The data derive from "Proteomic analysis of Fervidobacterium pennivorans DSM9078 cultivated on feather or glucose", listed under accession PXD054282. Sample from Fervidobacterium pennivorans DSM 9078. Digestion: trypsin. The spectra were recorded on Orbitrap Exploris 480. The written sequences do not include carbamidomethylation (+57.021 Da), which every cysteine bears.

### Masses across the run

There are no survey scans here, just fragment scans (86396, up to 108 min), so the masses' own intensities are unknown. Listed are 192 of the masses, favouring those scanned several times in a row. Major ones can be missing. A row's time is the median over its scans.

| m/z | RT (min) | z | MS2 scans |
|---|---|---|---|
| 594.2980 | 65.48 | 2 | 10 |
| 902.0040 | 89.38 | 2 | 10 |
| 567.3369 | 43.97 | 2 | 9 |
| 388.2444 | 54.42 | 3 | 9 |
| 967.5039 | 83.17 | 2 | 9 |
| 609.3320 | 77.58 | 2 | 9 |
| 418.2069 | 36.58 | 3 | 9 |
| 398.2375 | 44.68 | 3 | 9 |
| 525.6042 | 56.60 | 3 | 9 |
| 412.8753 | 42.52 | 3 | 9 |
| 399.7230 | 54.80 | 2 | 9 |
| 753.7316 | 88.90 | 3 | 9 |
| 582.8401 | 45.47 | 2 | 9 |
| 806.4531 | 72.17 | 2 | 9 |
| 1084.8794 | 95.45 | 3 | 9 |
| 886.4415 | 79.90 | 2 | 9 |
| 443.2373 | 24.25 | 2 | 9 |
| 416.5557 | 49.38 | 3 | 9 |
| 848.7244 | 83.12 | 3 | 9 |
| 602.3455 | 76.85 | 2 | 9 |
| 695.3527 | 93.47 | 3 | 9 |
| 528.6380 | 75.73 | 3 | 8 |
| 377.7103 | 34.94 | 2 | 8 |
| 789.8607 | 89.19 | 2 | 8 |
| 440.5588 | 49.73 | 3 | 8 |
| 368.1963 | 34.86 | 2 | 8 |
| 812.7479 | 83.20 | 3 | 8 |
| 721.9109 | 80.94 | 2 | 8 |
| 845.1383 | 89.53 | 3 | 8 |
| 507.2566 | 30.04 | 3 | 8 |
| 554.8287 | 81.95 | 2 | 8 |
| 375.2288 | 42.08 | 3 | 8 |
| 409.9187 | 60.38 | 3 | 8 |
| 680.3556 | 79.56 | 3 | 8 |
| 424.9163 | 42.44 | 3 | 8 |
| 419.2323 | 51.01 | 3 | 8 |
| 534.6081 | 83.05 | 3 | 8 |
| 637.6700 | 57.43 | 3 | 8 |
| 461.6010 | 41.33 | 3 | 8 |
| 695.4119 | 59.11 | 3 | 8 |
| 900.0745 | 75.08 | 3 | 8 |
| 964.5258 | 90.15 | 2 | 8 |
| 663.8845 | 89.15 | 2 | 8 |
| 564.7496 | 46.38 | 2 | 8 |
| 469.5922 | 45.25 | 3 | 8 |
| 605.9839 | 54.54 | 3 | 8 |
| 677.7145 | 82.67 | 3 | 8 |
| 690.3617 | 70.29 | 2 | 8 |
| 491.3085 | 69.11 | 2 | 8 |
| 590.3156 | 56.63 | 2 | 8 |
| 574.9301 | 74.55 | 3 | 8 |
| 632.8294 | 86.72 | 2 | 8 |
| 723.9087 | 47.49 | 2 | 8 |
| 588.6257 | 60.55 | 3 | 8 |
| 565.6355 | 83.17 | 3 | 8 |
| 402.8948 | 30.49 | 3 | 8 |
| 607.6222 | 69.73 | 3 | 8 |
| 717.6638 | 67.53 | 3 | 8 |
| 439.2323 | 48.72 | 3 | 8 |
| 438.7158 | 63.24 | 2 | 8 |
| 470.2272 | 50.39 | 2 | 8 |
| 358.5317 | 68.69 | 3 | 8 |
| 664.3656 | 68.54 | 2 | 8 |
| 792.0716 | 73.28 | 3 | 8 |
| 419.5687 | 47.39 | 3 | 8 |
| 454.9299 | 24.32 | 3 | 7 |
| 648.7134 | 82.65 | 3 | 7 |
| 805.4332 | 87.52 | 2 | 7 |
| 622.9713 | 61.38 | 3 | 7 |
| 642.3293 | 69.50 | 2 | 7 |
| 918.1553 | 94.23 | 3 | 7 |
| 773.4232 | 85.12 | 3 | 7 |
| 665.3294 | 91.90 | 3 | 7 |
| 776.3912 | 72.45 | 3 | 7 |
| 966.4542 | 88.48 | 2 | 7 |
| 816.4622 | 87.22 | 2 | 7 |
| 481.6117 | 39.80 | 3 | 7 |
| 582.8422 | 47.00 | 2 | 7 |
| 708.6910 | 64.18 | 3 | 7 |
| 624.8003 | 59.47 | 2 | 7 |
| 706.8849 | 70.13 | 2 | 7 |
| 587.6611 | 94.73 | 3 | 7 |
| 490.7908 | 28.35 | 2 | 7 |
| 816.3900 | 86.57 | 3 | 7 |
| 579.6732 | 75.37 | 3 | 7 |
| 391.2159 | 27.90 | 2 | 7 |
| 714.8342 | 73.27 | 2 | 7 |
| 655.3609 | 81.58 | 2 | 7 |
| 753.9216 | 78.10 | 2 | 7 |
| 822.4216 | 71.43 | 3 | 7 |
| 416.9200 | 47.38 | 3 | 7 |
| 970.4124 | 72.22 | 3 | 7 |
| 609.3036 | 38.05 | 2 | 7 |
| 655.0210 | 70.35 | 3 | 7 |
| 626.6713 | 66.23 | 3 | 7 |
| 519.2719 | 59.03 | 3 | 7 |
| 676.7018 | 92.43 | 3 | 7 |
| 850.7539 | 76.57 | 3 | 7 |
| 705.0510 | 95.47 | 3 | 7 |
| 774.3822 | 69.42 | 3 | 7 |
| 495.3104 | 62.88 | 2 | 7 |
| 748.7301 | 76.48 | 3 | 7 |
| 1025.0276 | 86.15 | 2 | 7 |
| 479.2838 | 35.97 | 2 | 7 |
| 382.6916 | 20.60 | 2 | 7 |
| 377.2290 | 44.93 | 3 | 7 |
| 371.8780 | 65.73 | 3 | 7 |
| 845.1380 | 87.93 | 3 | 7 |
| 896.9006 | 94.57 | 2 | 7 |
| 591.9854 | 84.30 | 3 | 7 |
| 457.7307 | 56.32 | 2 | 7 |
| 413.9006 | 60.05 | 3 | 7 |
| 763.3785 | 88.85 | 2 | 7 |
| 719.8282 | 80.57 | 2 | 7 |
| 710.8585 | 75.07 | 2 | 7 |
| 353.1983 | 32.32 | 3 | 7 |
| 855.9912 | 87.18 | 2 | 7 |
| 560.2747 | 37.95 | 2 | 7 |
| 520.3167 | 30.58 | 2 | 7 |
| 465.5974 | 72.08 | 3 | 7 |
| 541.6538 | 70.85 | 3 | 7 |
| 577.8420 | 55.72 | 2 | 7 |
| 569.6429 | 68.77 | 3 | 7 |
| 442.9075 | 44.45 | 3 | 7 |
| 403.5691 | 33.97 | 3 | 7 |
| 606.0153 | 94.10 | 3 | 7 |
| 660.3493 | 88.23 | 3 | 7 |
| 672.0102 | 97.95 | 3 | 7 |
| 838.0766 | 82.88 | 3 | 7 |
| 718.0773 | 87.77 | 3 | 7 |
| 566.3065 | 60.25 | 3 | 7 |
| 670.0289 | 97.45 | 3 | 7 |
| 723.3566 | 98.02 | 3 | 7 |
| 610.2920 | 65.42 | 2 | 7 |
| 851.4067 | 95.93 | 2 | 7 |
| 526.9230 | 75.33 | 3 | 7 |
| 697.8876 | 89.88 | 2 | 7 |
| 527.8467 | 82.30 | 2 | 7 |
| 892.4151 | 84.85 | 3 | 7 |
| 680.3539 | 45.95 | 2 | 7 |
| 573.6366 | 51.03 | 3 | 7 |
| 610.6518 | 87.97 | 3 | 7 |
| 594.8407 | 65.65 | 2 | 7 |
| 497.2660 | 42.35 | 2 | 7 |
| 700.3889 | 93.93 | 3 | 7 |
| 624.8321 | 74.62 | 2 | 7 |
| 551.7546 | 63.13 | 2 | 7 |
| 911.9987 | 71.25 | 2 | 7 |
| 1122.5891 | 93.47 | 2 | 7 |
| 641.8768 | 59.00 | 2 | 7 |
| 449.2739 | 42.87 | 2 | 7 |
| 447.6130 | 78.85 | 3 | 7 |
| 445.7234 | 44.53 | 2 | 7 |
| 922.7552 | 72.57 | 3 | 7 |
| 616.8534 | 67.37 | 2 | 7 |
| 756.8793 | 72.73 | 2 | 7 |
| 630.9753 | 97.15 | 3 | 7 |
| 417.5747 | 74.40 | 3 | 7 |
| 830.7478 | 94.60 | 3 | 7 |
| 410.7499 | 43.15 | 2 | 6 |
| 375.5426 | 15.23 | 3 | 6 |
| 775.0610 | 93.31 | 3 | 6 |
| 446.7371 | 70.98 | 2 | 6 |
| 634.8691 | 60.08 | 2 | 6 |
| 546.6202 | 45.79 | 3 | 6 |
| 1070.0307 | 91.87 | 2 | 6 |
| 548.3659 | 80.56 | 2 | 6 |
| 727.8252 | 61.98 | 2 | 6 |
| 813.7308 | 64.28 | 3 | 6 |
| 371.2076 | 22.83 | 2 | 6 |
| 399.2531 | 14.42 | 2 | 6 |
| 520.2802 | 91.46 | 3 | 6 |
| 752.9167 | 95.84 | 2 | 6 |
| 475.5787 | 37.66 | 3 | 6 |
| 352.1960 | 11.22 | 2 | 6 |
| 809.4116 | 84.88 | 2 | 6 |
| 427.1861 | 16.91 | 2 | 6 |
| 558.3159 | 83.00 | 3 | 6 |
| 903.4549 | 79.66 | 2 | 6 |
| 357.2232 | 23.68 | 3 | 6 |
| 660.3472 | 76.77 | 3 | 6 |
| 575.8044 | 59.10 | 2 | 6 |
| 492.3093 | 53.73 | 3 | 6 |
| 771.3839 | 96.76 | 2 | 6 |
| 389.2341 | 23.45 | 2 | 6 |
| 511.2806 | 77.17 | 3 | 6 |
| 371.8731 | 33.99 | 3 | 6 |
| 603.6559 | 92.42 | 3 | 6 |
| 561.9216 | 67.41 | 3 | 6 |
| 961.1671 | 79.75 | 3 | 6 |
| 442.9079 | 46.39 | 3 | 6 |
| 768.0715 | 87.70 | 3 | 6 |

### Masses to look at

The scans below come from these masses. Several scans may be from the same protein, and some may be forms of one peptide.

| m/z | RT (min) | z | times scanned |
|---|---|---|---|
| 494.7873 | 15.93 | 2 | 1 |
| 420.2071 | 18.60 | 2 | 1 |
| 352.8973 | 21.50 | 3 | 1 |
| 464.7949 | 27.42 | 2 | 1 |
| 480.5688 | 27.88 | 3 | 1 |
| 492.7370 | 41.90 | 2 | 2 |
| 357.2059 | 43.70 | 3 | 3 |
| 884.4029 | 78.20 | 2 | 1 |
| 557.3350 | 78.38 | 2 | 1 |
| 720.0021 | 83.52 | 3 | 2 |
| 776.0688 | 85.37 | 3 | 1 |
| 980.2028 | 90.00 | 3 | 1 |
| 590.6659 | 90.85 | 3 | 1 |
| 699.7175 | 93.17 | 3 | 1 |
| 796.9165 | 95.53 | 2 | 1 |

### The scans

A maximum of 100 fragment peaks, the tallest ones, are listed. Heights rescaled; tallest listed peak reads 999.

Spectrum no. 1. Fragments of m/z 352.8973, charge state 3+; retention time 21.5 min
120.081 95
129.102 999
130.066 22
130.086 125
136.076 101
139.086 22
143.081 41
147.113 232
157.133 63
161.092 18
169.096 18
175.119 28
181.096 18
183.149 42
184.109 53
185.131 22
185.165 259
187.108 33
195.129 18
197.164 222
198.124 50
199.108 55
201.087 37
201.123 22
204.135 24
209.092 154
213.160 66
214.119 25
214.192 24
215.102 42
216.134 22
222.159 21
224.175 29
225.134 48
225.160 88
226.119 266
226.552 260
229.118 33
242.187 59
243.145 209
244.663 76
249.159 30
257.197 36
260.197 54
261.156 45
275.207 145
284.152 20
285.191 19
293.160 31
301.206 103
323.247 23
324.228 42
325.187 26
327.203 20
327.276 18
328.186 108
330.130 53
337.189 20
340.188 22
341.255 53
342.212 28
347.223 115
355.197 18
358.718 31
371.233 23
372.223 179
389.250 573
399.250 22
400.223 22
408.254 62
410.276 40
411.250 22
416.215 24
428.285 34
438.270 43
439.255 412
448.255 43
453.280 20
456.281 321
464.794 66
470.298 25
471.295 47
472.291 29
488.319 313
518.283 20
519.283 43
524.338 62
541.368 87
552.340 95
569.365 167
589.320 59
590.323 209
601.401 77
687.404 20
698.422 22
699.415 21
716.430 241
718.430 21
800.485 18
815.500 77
Peak identities:
y_1: 147.11
y_2: 275.21
y_3: 389.25
y_3(2+): 195.13
y_4: 488.32
y_4(2+): 244.66
y_5: 601.40
y_5(2+): 301.21
y_6: 716.43
y_6(2+): 358.72
y_7: 815.50
y_7(2+): 408.25
y_8(2+): 464.79
b_2: 242.19
b_3: 341.26
b_4: 456.28
b_5: 569.37
y_1-H2O: 129.10
y_1-NH3: 130.09
y_2-H2O: 257.20
y_3-NH3: 372.22
y_4-NH3: 471.30
y_6-H2O: 698.42
y_7-H2O(2+): 399.25
b_2-H2O: 224.18
b_2-NH3: 225.16
b_3-H2O: 323.25
b_3-NH3: 324.23
b_4-H2O: 438.27
b_4-NH3: 439.26
b_5-NH3: 552.34
a_2: 214.19
a_4: 428.29
a_5: 541.37
parent-NH3(3+): 347.22
IV-CO internal: 185.17
VD-CO internal: 187.11
DL-CO internal: 201.12
IV internal: 213.16
VN internal: 214.12
VD internal: 215.10
DL internal: 229.12
NK internal: 243.15
LVN internal: 327.20
IVD internal: 328.19
VNK internal: 342.21
Putative peptide: KIVDLVNKK
Probability correct: 0.99
From: Adenosyl-chloride synthase (Ferpe_0318, H9UAB6)

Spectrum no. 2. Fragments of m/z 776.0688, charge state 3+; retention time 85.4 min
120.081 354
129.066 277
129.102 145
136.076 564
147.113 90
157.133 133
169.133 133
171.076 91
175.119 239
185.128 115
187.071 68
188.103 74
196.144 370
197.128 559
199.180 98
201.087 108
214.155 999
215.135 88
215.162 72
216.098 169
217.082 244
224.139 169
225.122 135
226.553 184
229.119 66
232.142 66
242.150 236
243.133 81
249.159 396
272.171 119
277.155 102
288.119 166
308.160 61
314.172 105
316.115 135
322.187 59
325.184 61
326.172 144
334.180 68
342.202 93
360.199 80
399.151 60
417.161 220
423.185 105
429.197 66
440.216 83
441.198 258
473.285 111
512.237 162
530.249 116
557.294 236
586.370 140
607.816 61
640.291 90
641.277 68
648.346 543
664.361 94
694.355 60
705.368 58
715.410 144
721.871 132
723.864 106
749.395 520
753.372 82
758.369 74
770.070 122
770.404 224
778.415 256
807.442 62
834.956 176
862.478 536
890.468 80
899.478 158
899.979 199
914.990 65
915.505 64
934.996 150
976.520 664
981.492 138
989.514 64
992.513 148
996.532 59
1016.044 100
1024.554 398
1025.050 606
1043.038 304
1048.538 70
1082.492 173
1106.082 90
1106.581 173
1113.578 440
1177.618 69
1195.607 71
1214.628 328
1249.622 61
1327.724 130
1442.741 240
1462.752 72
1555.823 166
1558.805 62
Peak identities:
y_1: 175.12
y_5: 648.35
y_6: 749.40
y_7: 862.48
y_8: 976.52
y_9: 1113.58
y_9(2+): 557.29
y_10: 1214.63
y_10(2+): 607.82
y_11(2+): 664.36
y_12: 1442.74
y_12(2+): 721.87
y_13: 1555.82
y_13(2+): 778.42
y_14(2+): 834.96
y_15(2+): 899.48
y_16(2+): 935.00
y_17(2+): 992.51
y_18(2+): 1043.04
b_2: 242.15
y_15-H2O(2+): 890.47
b_2-H2O: 224.14
b_2-NH3: 225.12
b_3-H2O: 325.18
b_3-NH3: 326.17
b_4-H2O: 440.22
b_4-NH3: 441.20
b_5-NH3: 512.24
b_6-H2O: 640.29
b_6-NH3: 641.28
b_7-H2O: 753.37
b_9-H2O: 981.49
b_13-H2O(2+): 723.86
a_2: 214.16
parent-H2O(3+): 770.07
parent-NH3(3+): 770.40
DA internal: 187.07
AE internal: 201.09
TD internal: 217.08
ID internal: 229.12
EI internal: 243.13
TDA internal: 288.12
AEI internal: 314.17
DAE internal: 316.12
IID internal: 342.20
TDAE internal: 417.16
DAEI internal: 429.20
immonium Y: 136.08
y_15(2+) M+1: 899.98
Putative peptide: QITDAEIIDLTHNITPYNVR
Probability correct: 0.99
From: Adenosyl-chloride synthase (Ferpe_0318, H9UAB6)
Likely interfering peptide: LYGYIRPVLSNGEFEILQGR/3 at m/z 775.42, with y_2 232.14, b_2 277.16, y_3 360.20, y_4 473.29, y_5 586.37, y_6 715.41, y_9 1048.54, y_11 1249.62

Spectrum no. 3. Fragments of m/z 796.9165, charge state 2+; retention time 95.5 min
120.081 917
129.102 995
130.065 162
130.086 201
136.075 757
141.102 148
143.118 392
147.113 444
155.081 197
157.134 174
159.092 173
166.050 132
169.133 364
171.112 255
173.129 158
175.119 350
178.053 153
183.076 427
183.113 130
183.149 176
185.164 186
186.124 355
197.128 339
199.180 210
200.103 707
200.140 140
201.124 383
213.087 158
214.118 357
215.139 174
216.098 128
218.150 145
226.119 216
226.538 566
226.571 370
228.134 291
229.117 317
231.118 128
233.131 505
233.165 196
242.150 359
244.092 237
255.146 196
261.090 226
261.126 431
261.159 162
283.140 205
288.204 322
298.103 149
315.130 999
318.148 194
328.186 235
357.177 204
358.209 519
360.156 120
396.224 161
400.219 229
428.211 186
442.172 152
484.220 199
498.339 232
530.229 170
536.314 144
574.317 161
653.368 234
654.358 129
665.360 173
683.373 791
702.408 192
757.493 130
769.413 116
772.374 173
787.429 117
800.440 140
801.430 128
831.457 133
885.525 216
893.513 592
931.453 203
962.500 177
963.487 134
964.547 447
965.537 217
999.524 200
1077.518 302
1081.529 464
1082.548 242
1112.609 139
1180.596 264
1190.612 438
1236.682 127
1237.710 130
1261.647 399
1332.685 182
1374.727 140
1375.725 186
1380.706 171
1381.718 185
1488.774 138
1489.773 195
Peak identities:
y_1: 147.11
y_5: 653.37
y_6: 800.44
y_8: 999.52
y_9: 1112.61
y_11: 1332.69
b_2: 261.13
b_3: 318.15
y_1-H2O: 129.10
y_1-NH3: 130.09
b_2-CH4SO: 197.13
a_2: 233.13
immonium F: 120.08
immonium Y: 136.08
Putative peptide: M(ox)IGYLAQFPYVFK
Probability correct: 0.60
From: DUF72 domain-containing protein (Ferpe_0951, H9UC18), if the peptide is right

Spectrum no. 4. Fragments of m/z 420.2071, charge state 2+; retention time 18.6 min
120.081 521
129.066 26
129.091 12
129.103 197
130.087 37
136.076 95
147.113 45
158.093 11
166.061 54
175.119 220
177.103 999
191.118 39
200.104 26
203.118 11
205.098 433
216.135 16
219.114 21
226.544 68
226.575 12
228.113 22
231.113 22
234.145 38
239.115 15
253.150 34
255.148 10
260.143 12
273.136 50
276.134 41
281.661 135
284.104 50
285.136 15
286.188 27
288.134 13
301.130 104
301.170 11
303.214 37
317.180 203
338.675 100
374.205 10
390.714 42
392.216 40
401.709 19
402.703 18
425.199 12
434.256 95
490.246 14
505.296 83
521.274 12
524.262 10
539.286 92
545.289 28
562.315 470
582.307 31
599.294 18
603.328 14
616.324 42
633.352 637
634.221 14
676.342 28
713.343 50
Peak identities:
y_1: 147.11
y_2: 234.15
y_4: 392.22
y_5: 539.29
y_6: 676.34
y_6(2+): 338.68
b_2: 301.13
y_1-H2O: 129.10
y_1-NH3: 130.09
y_2-H2O: 216.14
y_3-H2O: 317.18
y_4-H2O: 374.21
y_5-H2O: 521.27
a_2: 273.14
immonium F: 120.08
immonium Y: 136.08
Putative peptide: YHFGTSK
Probability correct: 0.99
From: Adenosyl-chloride synthase (Ferpe_0318, H9UAB6)

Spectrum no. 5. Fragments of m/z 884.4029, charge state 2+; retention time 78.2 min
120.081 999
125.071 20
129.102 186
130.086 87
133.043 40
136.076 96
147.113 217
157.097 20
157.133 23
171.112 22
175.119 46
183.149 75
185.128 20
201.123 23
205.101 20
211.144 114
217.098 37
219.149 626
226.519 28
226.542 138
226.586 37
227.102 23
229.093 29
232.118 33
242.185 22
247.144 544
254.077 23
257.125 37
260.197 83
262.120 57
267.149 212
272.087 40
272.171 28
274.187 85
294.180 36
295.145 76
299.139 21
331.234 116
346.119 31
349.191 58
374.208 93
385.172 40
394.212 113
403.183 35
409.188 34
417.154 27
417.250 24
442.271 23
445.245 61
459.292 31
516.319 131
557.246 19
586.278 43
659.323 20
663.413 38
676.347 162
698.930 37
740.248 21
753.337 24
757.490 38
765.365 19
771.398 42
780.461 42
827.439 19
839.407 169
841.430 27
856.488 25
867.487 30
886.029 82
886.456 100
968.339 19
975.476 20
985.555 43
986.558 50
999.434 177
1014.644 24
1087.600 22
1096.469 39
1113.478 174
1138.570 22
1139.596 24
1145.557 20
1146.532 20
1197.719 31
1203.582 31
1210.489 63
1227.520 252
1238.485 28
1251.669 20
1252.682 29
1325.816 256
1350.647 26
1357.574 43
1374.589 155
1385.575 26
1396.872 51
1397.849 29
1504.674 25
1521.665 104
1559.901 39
Peak identities:
y_1: 147.11
y_2: 260.20
y_3: 331.23
y_4: 459.29
y_5: 516.32
y_6: 676.35
y_7: 839.41
y_8: 999.43
y_9: 1113.48
y_9(2+): 557.25
y_10: 1227.52
y_11: 1374.59
y_12: 1521.67
b_2: 247.14
b_3: 394.21
y_1-H2O: 129.10
y_1-NH3: 130.09
y_2-H2O: 242.19
y_4-NH3: 442.27
y_6-NH3: 659.32
y_10-NH3: 1210.49
y_11-NH3: 1357.57
a_2: 219.15
AL-CO internal: 157.13
AL internal: 185.13
NN internal: 229.09
GQA internal: 257.13
FN internal: 262.12
FF-CO internal: 267.15
FF internal: 295.15
CGQ internal: 346.12
FFN internal: 409.19
CGQA internal: 417.15
immonium F: 120.08
immonium C(cam): 133.04
immonium Y: 136.08
Putative peptide: FVFFNNCYCGQALK
Probability correct: 0.99
From: DUF72 domain-containing protein (Ferpe_0951, H9UC18)

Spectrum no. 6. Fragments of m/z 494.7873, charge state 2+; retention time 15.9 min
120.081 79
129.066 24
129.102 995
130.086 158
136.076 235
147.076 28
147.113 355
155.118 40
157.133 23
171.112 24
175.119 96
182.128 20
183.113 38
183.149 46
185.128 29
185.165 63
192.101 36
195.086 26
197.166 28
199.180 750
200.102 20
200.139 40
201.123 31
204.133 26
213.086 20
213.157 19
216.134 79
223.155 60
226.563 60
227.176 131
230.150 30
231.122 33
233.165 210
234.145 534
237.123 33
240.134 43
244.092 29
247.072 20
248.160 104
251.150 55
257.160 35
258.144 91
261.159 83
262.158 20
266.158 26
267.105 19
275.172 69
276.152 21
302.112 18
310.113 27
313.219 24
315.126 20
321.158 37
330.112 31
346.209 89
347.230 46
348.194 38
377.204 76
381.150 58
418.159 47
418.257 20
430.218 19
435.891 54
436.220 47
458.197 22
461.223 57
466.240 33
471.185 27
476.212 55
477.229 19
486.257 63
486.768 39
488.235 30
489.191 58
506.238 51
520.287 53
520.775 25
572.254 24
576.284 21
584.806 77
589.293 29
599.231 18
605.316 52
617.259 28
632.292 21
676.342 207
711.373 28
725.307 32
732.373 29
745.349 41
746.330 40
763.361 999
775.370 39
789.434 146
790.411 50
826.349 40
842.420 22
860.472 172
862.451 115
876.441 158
Peak identities:
y_1: 147.11
y_2: 276.15
y_3: 377.20
y_4: 506.24
y_5: 605.32
y_6: 676.34
y_7: 789.43
y_8: 860.47
b_2: 200.14
b_3: 313.22
y_1-H2O: 129.10
y_1-NH3: 130.09
y_2-H2O: 258.14
y_4-H2O: 488.24
b_2-H2O: 182.13
b_2-NH3: 183.11
b_5-H2O(2+): 233.17
Putative peptide: KAIAVETEK
Probability correct: 0.99
From: Adenosyl-chloride synthase (Ferpe_0318, H9UAB6)
Likely interfering peptide: IISSQDAQK/2 at m/z 495.27, with b_2 227.18, y_2 275.17, y_3 346.21, y_5 589.29, y_7 763.36, y_8 876.44

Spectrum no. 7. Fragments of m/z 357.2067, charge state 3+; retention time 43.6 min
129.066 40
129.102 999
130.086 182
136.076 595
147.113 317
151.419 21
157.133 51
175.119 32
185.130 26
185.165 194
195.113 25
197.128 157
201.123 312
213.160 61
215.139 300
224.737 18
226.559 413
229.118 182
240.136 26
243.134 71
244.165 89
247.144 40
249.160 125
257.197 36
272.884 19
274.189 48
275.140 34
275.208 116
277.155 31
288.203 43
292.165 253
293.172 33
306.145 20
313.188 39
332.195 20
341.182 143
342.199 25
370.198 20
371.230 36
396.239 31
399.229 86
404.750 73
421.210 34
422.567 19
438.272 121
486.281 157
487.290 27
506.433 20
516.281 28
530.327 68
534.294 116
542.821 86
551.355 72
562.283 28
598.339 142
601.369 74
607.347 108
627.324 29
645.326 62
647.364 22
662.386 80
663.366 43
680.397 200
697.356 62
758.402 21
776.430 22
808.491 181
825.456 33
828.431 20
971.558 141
Peak identities: no ion series assigned
Putative peptide: no reliable match

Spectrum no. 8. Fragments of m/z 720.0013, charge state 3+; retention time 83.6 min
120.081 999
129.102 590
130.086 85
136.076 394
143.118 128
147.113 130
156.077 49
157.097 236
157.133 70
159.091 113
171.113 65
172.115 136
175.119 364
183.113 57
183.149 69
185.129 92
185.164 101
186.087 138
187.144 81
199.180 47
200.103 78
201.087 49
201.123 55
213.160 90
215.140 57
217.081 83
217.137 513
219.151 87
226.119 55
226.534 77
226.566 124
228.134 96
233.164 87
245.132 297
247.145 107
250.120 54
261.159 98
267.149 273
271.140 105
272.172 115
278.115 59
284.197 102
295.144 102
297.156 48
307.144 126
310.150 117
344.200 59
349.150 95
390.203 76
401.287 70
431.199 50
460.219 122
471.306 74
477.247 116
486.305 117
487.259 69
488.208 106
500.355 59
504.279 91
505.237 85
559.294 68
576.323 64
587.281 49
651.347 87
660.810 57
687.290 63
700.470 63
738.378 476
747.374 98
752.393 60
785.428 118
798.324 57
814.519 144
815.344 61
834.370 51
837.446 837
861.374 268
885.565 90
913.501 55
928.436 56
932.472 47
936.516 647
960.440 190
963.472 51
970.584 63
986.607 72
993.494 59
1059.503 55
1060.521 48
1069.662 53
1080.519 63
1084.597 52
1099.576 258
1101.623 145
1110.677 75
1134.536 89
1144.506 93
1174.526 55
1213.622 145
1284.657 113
Peak identities:
y_1: 147.11
y_2: 307.14
y_4: 477.25
y_5: 576.32
y_8: 963.47
y_10: 1134.54
y_11(2+): 660.81
y_14(2+): 834.37
b_2: 245.13
b_3: 344.20
y_1-H2O: 129.10
y_1-NH3: 130.09
y_4-NH3: 460.22
y_5-NH3: 559.29
y_9-H2O: 1059.50
b_15-NH3(2+): 861.37
a_2: 217.14
immonium F: 120.08
immonium Y: 136.08
immonium W: 159.09
Putative peptide: MIVFMTDWGNSHYVGICK
Probability correct: 0.99
From: Adenosyl-chloride synthase (Ferpe_0318, H9UAB6)
Likely interfering peptide: GVANYVVSFTLDR/2 at m/z 720.88, with b_2 157.10, y_1 175.12, b_3 228.13, y_4 504.28, b_5 505.24, y_5 651.35, y_6 738.38, y_7 837.45, y_8 936.52, y_9 1099.58, y_10 1213.62, y_11 1284.66

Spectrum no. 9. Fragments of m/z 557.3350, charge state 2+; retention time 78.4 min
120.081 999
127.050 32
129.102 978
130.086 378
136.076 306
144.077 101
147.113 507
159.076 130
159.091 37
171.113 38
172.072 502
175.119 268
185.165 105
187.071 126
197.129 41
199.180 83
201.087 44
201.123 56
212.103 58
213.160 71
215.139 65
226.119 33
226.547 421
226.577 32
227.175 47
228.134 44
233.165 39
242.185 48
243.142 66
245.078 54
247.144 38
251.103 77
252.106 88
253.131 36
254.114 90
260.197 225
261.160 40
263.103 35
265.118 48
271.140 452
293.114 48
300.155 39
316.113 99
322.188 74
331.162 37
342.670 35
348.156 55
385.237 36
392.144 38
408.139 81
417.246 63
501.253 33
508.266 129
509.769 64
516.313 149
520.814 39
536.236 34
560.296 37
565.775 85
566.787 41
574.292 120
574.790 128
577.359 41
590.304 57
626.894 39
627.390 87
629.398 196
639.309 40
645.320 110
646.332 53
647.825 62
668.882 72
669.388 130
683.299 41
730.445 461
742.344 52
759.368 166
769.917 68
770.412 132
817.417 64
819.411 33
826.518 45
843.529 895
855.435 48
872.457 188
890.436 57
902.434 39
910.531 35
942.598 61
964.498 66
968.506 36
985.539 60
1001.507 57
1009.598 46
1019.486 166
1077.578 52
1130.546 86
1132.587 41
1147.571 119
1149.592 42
Peak identities:
y_1: 175.12
y_3: 417.25
y_4: 516.31
y_5: 629.40
y_6: 730.45
y_7: 843.53
y_8: 942.60
b_2: 172.07
b_3: 271.14
b_3-H2O: 253.13
b_3-NH3: 254.11
a_2: 144.08
a_3: 243.14
Putative peptide: NGVLTLVLER
Probability correct: 0.99
From: Adenosyl-chloride synthase (Ferpe_0318, H9UAB6)

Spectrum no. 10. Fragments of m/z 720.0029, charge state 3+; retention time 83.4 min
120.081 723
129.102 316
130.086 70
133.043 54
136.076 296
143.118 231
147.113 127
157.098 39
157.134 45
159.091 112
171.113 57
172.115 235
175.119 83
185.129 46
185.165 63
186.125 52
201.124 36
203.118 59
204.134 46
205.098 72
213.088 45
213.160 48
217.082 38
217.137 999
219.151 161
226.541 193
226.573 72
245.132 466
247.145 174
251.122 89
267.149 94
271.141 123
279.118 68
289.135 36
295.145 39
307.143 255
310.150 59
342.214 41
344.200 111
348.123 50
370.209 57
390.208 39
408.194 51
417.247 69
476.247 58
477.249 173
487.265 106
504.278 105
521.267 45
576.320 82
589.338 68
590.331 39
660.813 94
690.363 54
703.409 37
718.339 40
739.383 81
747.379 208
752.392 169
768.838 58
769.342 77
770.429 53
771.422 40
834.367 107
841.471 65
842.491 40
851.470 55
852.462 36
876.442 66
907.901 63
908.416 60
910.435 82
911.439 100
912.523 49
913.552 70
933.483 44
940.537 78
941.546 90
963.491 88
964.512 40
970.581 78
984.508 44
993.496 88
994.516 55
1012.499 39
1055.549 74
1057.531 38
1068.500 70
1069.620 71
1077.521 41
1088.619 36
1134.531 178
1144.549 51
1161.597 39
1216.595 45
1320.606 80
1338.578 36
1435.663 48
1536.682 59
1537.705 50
Same precursor as scan 8 and at about the same time. Shared peaks include that scan's b_3, y_1, y_2, y_4, y_5, y_10, y_11(2+) and y_14(2+).
Peak identities:
y_1: 147.11
y_2: 307.14
y_4: 477.25
y_5: 576.32
y_6: 739.38
y_7: 876.44
y_9: 1077.52
y_10: 1134.53
y_11: 1320.61
y_11(2+): 660.81
y_12: 1435.66
y_13: 1536.68
y_13(2+): 768.84
y_14(2+): 834.37
y_15(2+): 907.90
b_2: 245.13
b_3: 344.20
y_1-H2O: 129.10
y_1-NH3: 130.09
y_2-H2O: 289.14
a_2: 217.14
VG internal: 157.10
IV-CO internal: 185.17
IV internal: 213.16
TD internal: 217.08
VF-CO internal: 219.15
VF internal: 247.15
FM-CO internal: 251.12
FM internal: 279.12
MTD internal: 348.12
immonium F: 120.08
immonium C(cam): 133.04
immonium Y: 136.08
immonium W: 159.09
y_13(2+) M+1: 769.34
Putative peptide: MIVFMTDWGNSHYVGICK
Probability correct: 0.99
From: Adenosyl-chloride synthase (Ferpe_0318, H9UAB6)
Likely interfering peptide: GLPNRVFGVFGTYGWSGGGVK/3 at m/z 719.04, with b_2 171.11, y_5 417.25, y_6 504.28, y_8 747.38, b_8 841.47, y_9 910.44, b_9 940.54

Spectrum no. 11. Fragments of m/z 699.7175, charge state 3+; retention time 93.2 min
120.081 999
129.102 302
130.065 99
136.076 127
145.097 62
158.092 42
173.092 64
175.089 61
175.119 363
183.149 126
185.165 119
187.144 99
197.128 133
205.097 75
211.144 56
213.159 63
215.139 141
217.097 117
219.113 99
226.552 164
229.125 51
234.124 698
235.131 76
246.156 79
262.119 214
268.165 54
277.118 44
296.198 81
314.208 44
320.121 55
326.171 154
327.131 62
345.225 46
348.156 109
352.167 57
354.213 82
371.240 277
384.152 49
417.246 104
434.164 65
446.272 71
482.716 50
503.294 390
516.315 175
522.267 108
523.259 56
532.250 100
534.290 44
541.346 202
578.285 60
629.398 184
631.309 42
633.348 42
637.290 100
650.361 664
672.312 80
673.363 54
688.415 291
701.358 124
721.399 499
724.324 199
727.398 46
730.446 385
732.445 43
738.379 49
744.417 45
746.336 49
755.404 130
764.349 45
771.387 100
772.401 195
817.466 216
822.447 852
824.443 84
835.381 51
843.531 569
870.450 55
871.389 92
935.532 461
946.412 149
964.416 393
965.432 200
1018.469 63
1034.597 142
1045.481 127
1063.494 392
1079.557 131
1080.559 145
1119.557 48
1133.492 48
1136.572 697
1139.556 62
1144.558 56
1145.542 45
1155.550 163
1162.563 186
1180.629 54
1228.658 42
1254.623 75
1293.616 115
Compared with scan 9, the neutral mass is about 983.48 Da heavier. Recurring here: that scan's y_1, y_3, y_4, y_5, y_6 and y_7. Moved by the same mass: that scan's b_2 to 1155.55 (b_10 here), b_3 to 1254.62 (b_11 here).
Peak identities:
y_1: 175.12
y_3: 417.25
y_4: 516.32
y_5: 629.40
y_6: 730.45
y_7: 843.53
b_5: 701.36
b_6: 772.40
b_10: 1155.55
b_10(2+): 578.29
b_11: 1254.62
y_1-NH3: 158.09
b_3-H2O(2+): 219.11
VAP internal: 268.17
VLT-H2O internal: 296.20
VLT internal: 314.21
PDN internal: 327.13
PDNG internal: 384.15
immonium F: 120.08
immonium Y: 136.08
Putative peptide: KYYFVAPDNGVLTLVLER
Probability correct: 0.99
From: Adenosyl-chloride synthase (Ferpe_0318, H9UAB6)

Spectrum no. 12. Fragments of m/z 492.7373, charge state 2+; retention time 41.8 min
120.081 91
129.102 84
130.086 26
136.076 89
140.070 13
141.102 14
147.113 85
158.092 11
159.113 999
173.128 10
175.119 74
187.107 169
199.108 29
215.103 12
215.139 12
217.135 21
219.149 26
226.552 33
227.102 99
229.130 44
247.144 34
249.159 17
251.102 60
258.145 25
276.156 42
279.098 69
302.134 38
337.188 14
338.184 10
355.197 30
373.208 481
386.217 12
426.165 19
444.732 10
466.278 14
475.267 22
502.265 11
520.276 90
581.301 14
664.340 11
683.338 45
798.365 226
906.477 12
Peak identities:
y_1: 147.11
y_2: 276.16
y_3: 373.21
y_4: 520.28
y_5: 683.34
y_6: 798.37
b_2: 187.11
b_3: 302.13
y_1-H2O: 129.10
y_1-NH3: 130.09
y_2-H2O: 258.15
y_3-H2O: 355.20
y_4-H2O: 502.27
a_2: 159.11
PE-CO internal: 199.11
VD internal: 215.10
PE internal: 227.10
DY-CO internal: 251.10
DY internal: 279.10
DYF internal: 426.17
immonium F: 120.08
immonium Y: 136.08
Putative peptide: SVDYFPEK
Probability correct: 0.99
From: Adenosyl-chloride synthase (Ferpe_0318, H9UAB6)

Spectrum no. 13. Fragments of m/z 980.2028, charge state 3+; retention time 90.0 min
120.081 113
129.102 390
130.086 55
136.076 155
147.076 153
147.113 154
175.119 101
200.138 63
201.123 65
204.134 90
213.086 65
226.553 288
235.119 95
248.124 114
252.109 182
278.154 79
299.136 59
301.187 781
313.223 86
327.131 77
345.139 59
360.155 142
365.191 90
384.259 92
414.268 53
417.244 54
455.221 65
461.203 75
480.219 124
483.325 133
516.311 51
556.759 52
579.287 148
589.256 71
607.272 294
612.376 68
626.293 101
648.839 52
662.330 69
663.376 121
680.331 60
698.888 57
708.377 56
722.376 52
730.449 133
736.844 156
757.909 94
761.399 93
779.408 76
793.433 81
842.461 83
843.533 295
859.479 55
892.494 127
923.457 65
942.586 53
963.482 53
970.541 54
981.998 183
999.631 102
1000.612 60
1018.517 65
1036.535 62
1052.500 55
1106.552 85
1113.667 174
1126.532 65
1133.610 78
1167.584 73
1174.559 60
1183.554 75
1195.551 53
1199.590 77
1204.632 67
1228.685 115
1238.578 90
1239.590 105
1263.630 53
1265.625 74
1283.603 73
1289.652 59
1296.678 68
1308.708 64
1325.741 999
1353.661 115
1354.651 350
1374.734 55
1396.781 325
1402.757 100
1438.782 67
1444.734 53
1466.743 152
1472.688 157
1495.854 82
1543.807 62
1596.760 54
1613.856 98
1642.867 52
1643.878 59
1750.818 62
Compared with scan 11, the neutral mass is about 841.46 Da heavier. Shared peaks include scan 11's y_1, y_3, y_4, y_6 and y_7. Moved by the same mass: scan 11's b_6 to 1613.86 (b_14 here).
Peak identities:
y_1: 175.12
y_3: 417.24
y_4: 516.31
y_6: 730.45
y_7: 843.53
y_8: 942.59
y_9: 999.63
y_10: 1113.67
y_11: 1228.69
y_12: 1325.74
y_12(2+): 663.38
y_13: 1396.78
y_13(2+): 698.89
y_14: 1495.85
b_2: 200.14
b_3: 313.22
b_4: 384.26
b_5: 483.33
b_6: 612.38
b_8: 842.46
b_9: 970.54
b_10: 1133.61
b_11: 1296.68
b_11(2+): 648.84
b_12(2+): 722.38
b_14: 1613.86
y_12-NH3: 1308.71
PDN internal: 327.13
immonium F: 120.08
immonium Y: 136.08
Putative peptide: KAIAVETEKYYFVAPDNGVLTLVLER
Probability correct: 0.99
From: Adenosyl-chloride synthase (Ferpe_0318, H9UAB6)

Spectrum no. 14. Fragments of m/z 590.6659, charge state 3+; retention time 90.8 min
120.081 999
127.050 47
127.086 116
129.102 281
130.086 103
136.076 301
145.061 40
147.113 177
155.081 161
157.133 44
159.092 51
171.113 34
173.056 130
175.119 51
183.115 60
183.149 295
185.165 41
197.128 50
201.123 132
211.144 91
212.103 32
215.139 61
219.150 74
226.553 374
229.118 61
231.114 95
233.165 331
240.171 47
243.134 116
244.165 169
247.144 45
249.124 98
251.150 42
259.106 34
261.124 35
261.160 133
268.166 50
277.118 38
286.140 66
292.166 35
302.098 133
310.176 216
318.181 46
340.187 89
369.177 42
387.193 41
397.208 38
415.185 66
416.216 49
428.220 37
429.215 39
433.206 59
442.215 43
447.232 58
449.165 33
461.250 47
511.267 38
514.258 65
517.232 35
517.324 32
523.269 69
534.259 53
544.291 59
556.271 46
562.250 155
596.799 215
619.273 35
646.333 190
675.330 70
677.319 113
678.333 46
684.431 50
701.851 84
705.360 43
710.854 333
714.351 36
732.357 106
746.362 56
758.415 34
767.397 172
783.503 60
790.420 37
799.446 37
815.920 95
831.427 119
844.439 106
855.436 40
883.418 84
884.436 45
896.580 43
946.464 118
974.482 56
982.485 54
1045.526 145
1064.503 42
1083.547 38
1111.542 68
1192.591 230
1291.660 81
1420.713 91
Peak identities:
y_1: 147.11
y_2: 244.17
y_6: 684.43
y_7: 783.50
y_8: 896.58
y_9(2+): 517.32
b_2: 277.12
y_1-H2O: 129.10
y_1-NH3: 130.09
b_2-H2O: 259.11
a_2: 249.12
PYLH internal: 511.27
immonium F: 120.08
immonium Y: 136.08
Putative peptide: EFSPYLHIVIVDLPK
Probability correct: 0.90
From: DUF72 domain-containing protein (Ferpe_0951, H9UC18)

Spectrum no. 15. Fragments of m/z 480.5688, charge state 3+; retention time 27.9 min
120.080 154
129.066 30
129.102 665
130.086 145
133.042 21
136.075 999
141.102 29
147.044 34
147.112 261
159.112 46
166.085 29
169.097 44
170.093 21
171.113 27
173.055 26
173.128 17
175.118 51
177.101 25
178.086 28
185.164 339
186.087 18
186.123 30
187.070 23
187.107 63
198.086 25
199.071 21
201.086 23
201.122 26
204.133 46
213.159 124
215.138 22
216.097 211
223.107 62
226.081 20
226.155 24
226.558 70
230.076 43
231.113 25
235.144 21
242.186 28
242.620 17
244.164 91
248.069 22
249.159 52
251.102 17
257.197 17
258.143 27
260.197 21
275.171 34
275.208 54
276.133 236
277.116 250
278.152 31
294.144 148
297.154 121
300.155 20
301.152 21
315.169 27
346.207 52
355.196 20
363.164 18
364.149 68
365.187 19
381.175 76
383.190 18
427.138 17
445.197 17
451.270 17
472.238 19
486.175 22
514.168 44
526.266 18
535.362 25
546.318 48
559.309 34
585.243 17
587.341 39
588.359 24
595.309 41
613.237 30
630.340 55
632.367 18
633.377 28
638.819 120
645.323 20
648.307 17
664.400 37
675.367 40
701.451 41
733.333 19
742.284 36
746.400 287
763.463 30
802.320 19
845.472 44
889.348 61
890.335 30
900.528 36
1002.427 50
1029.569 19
Peak identities:
y_1: 147.11
y_2: 275.21
y_4: 535.36
y_5: 664.40
y_6: 763.46
y_7: 900.53
y_8: 1029.57
y_9(2+): 595.31
y_10(2+): 638.82
b_2: 251.10
y_1-H2O: 129.10
y_1-NH3: 130.09
y_2-H2O: 257.20
a_2: 223.11
CEH internal: 427.14
SCEH internal: 514.17
immonium F: 120.08
immonium C(cam): 133.04
immonium Y: 136.08
Putative peptide: YSCEHVEFLKK
Probability correct: 0.99
From: DUF72 domain-containing protein (Ferpe_0951, H9UC18)

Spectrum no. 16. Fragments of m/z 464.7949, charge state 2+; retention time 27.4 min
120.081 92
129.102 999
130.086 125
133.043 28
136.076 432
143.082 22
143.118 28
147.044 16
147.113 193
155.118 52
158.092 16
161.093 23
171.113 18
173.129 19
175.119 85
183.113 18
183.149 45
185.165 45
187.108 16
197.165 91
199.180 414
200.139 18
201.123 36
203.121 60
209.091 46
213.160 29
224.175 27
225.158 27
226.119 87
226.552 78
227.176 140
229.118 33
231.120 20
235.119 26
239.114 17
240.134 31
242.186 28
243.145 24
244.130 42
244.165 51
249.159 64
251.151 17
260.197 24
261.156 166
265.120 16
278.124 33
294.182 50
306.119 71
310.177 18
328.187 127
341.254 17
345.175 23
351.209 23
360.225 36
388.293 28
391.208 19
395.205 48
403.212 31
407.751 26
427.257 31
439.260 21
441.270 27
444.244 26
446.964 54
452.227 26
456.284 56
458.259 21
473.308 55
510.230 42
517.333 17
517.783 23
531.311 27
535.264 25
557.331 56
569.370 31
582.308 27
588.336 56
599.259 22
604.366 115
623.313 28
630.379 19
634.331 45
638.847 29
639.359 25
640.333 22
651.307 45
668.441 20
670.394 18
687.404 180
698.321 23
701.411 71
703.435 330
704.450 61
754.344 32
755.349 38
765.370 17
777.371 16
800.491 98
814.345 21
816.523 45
Relative to scan 1, this peptide measures about 128.09 Da lighter. Shared peaks include scan 1's b_2, b_3, b_4, b_5 and y_1. Shifted by that mass: that scan's y_3 to 261.16 (y_2 here), y_4 to 360.23 (y_3 here), y_5 to 473.31 (y_4 here), y_6 to 588.34 (y_5 here), y_7 to 687.40 (y_6 here).
Peak identities:
y_1: 147.11
y_2: 261.16
y_3: 360.23
y_4: 473.31
y_5: 588.34
y_6: 687.40
y_7: 800.49
b_2: 242.19
b_3: 341.25
b_4: 456.28
b_5: 569.37
b_6: 668.44
y_1-H2O: 129.10
y_1-NH3: 130.09
y_2-H2O: 243.15
y_2-NH3: 244.13
b_2-H2O: 224.18
b_2-NH3: 225.16
b_4-NH3: 439.26
Putative peptide: KIVDLVNK
Probability correct: 0.99
From: Adenosyl-chloride synthase (Ferpe_0318, H9UAB6)

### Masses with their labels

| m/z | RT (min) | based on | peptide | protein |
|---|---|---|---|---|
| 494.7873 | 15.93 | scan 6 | KAIAVETEK | Adenosyl-chloride synthase (H9UAB6) |
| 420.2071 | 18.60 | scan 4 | YHFGTSK | Adenosyl-chloride synthase (H9UAB6) |
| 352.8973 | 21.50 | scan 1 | KIVDLVNKK | Adenosyl-chloride synthase (H9UAB6) |
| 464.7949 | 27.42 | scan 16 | KIVDLVNK | Adenosyl-chloride synthase (H9UAB6) |
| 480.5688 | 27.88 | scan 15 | YSCEHVEFLKK | DUF72 domain-containing protein (H9UC18) |
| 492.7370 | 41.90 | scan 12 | SVDYFPEK | Adenosyl-chloride synthase (H9UAB6) |
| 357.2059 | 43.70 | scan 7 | not assigned | - |
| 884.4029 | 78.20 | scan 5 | FVFFNNCYCGQALK | DUF72 domain-containing protein (H9UC18) |
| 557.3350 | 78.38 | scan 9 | NGVLTLVLER | Adenosyl-chloride synthase (H9UAB6) |
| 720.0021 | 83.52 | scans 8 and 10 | MIVFMTDWGNSHYVGICK | Adenosyl-chloride synthase (H9UAB6) |
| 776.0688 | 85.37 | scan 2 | QITDAEIIDLTHNITPYNVR | Adenosyl-chloride synthase (H9UAB6) |
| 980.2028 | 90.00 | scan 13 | KAIAVETEKYYFVAPDNGVLTLVLER | Adenosyl-chloride synthase (H9UAB6) |
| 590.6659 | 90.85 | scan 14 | EFSPYLHIVIVDLPK | DUF72 domain-containing protein (H9UC18) |
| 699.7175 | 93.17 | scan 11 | KYYFVAPDNGVLTLVLER | Adenosyl-chloride synthase (H9UAB6) |
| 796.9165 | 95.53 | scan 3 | M(ox)IGYLAQFPYVFK (uncertain) | DUF72 domain-containing protein (H9UC18), if the peptide is right |

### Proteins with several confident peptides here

- Scans 1, 2, 4, 6, 8, 9, 10, 11, 12, 13 and 16: 10 peptides of Adenosyl-chloride synthase (Ferpe_0318, H9UAB6). These scans cover residues 1-18, 23-42, 51-58, 74-99 and 104-119 of its 252 residues.
- Scans 5, 14 and 15: 3 peptides of DUF72 domain-containing protein (Ferpe_0951, H9UC18). These scans cover residues 126-136, 169-183 and 246-259 of its 283 residues. Scan 3 may belong here too.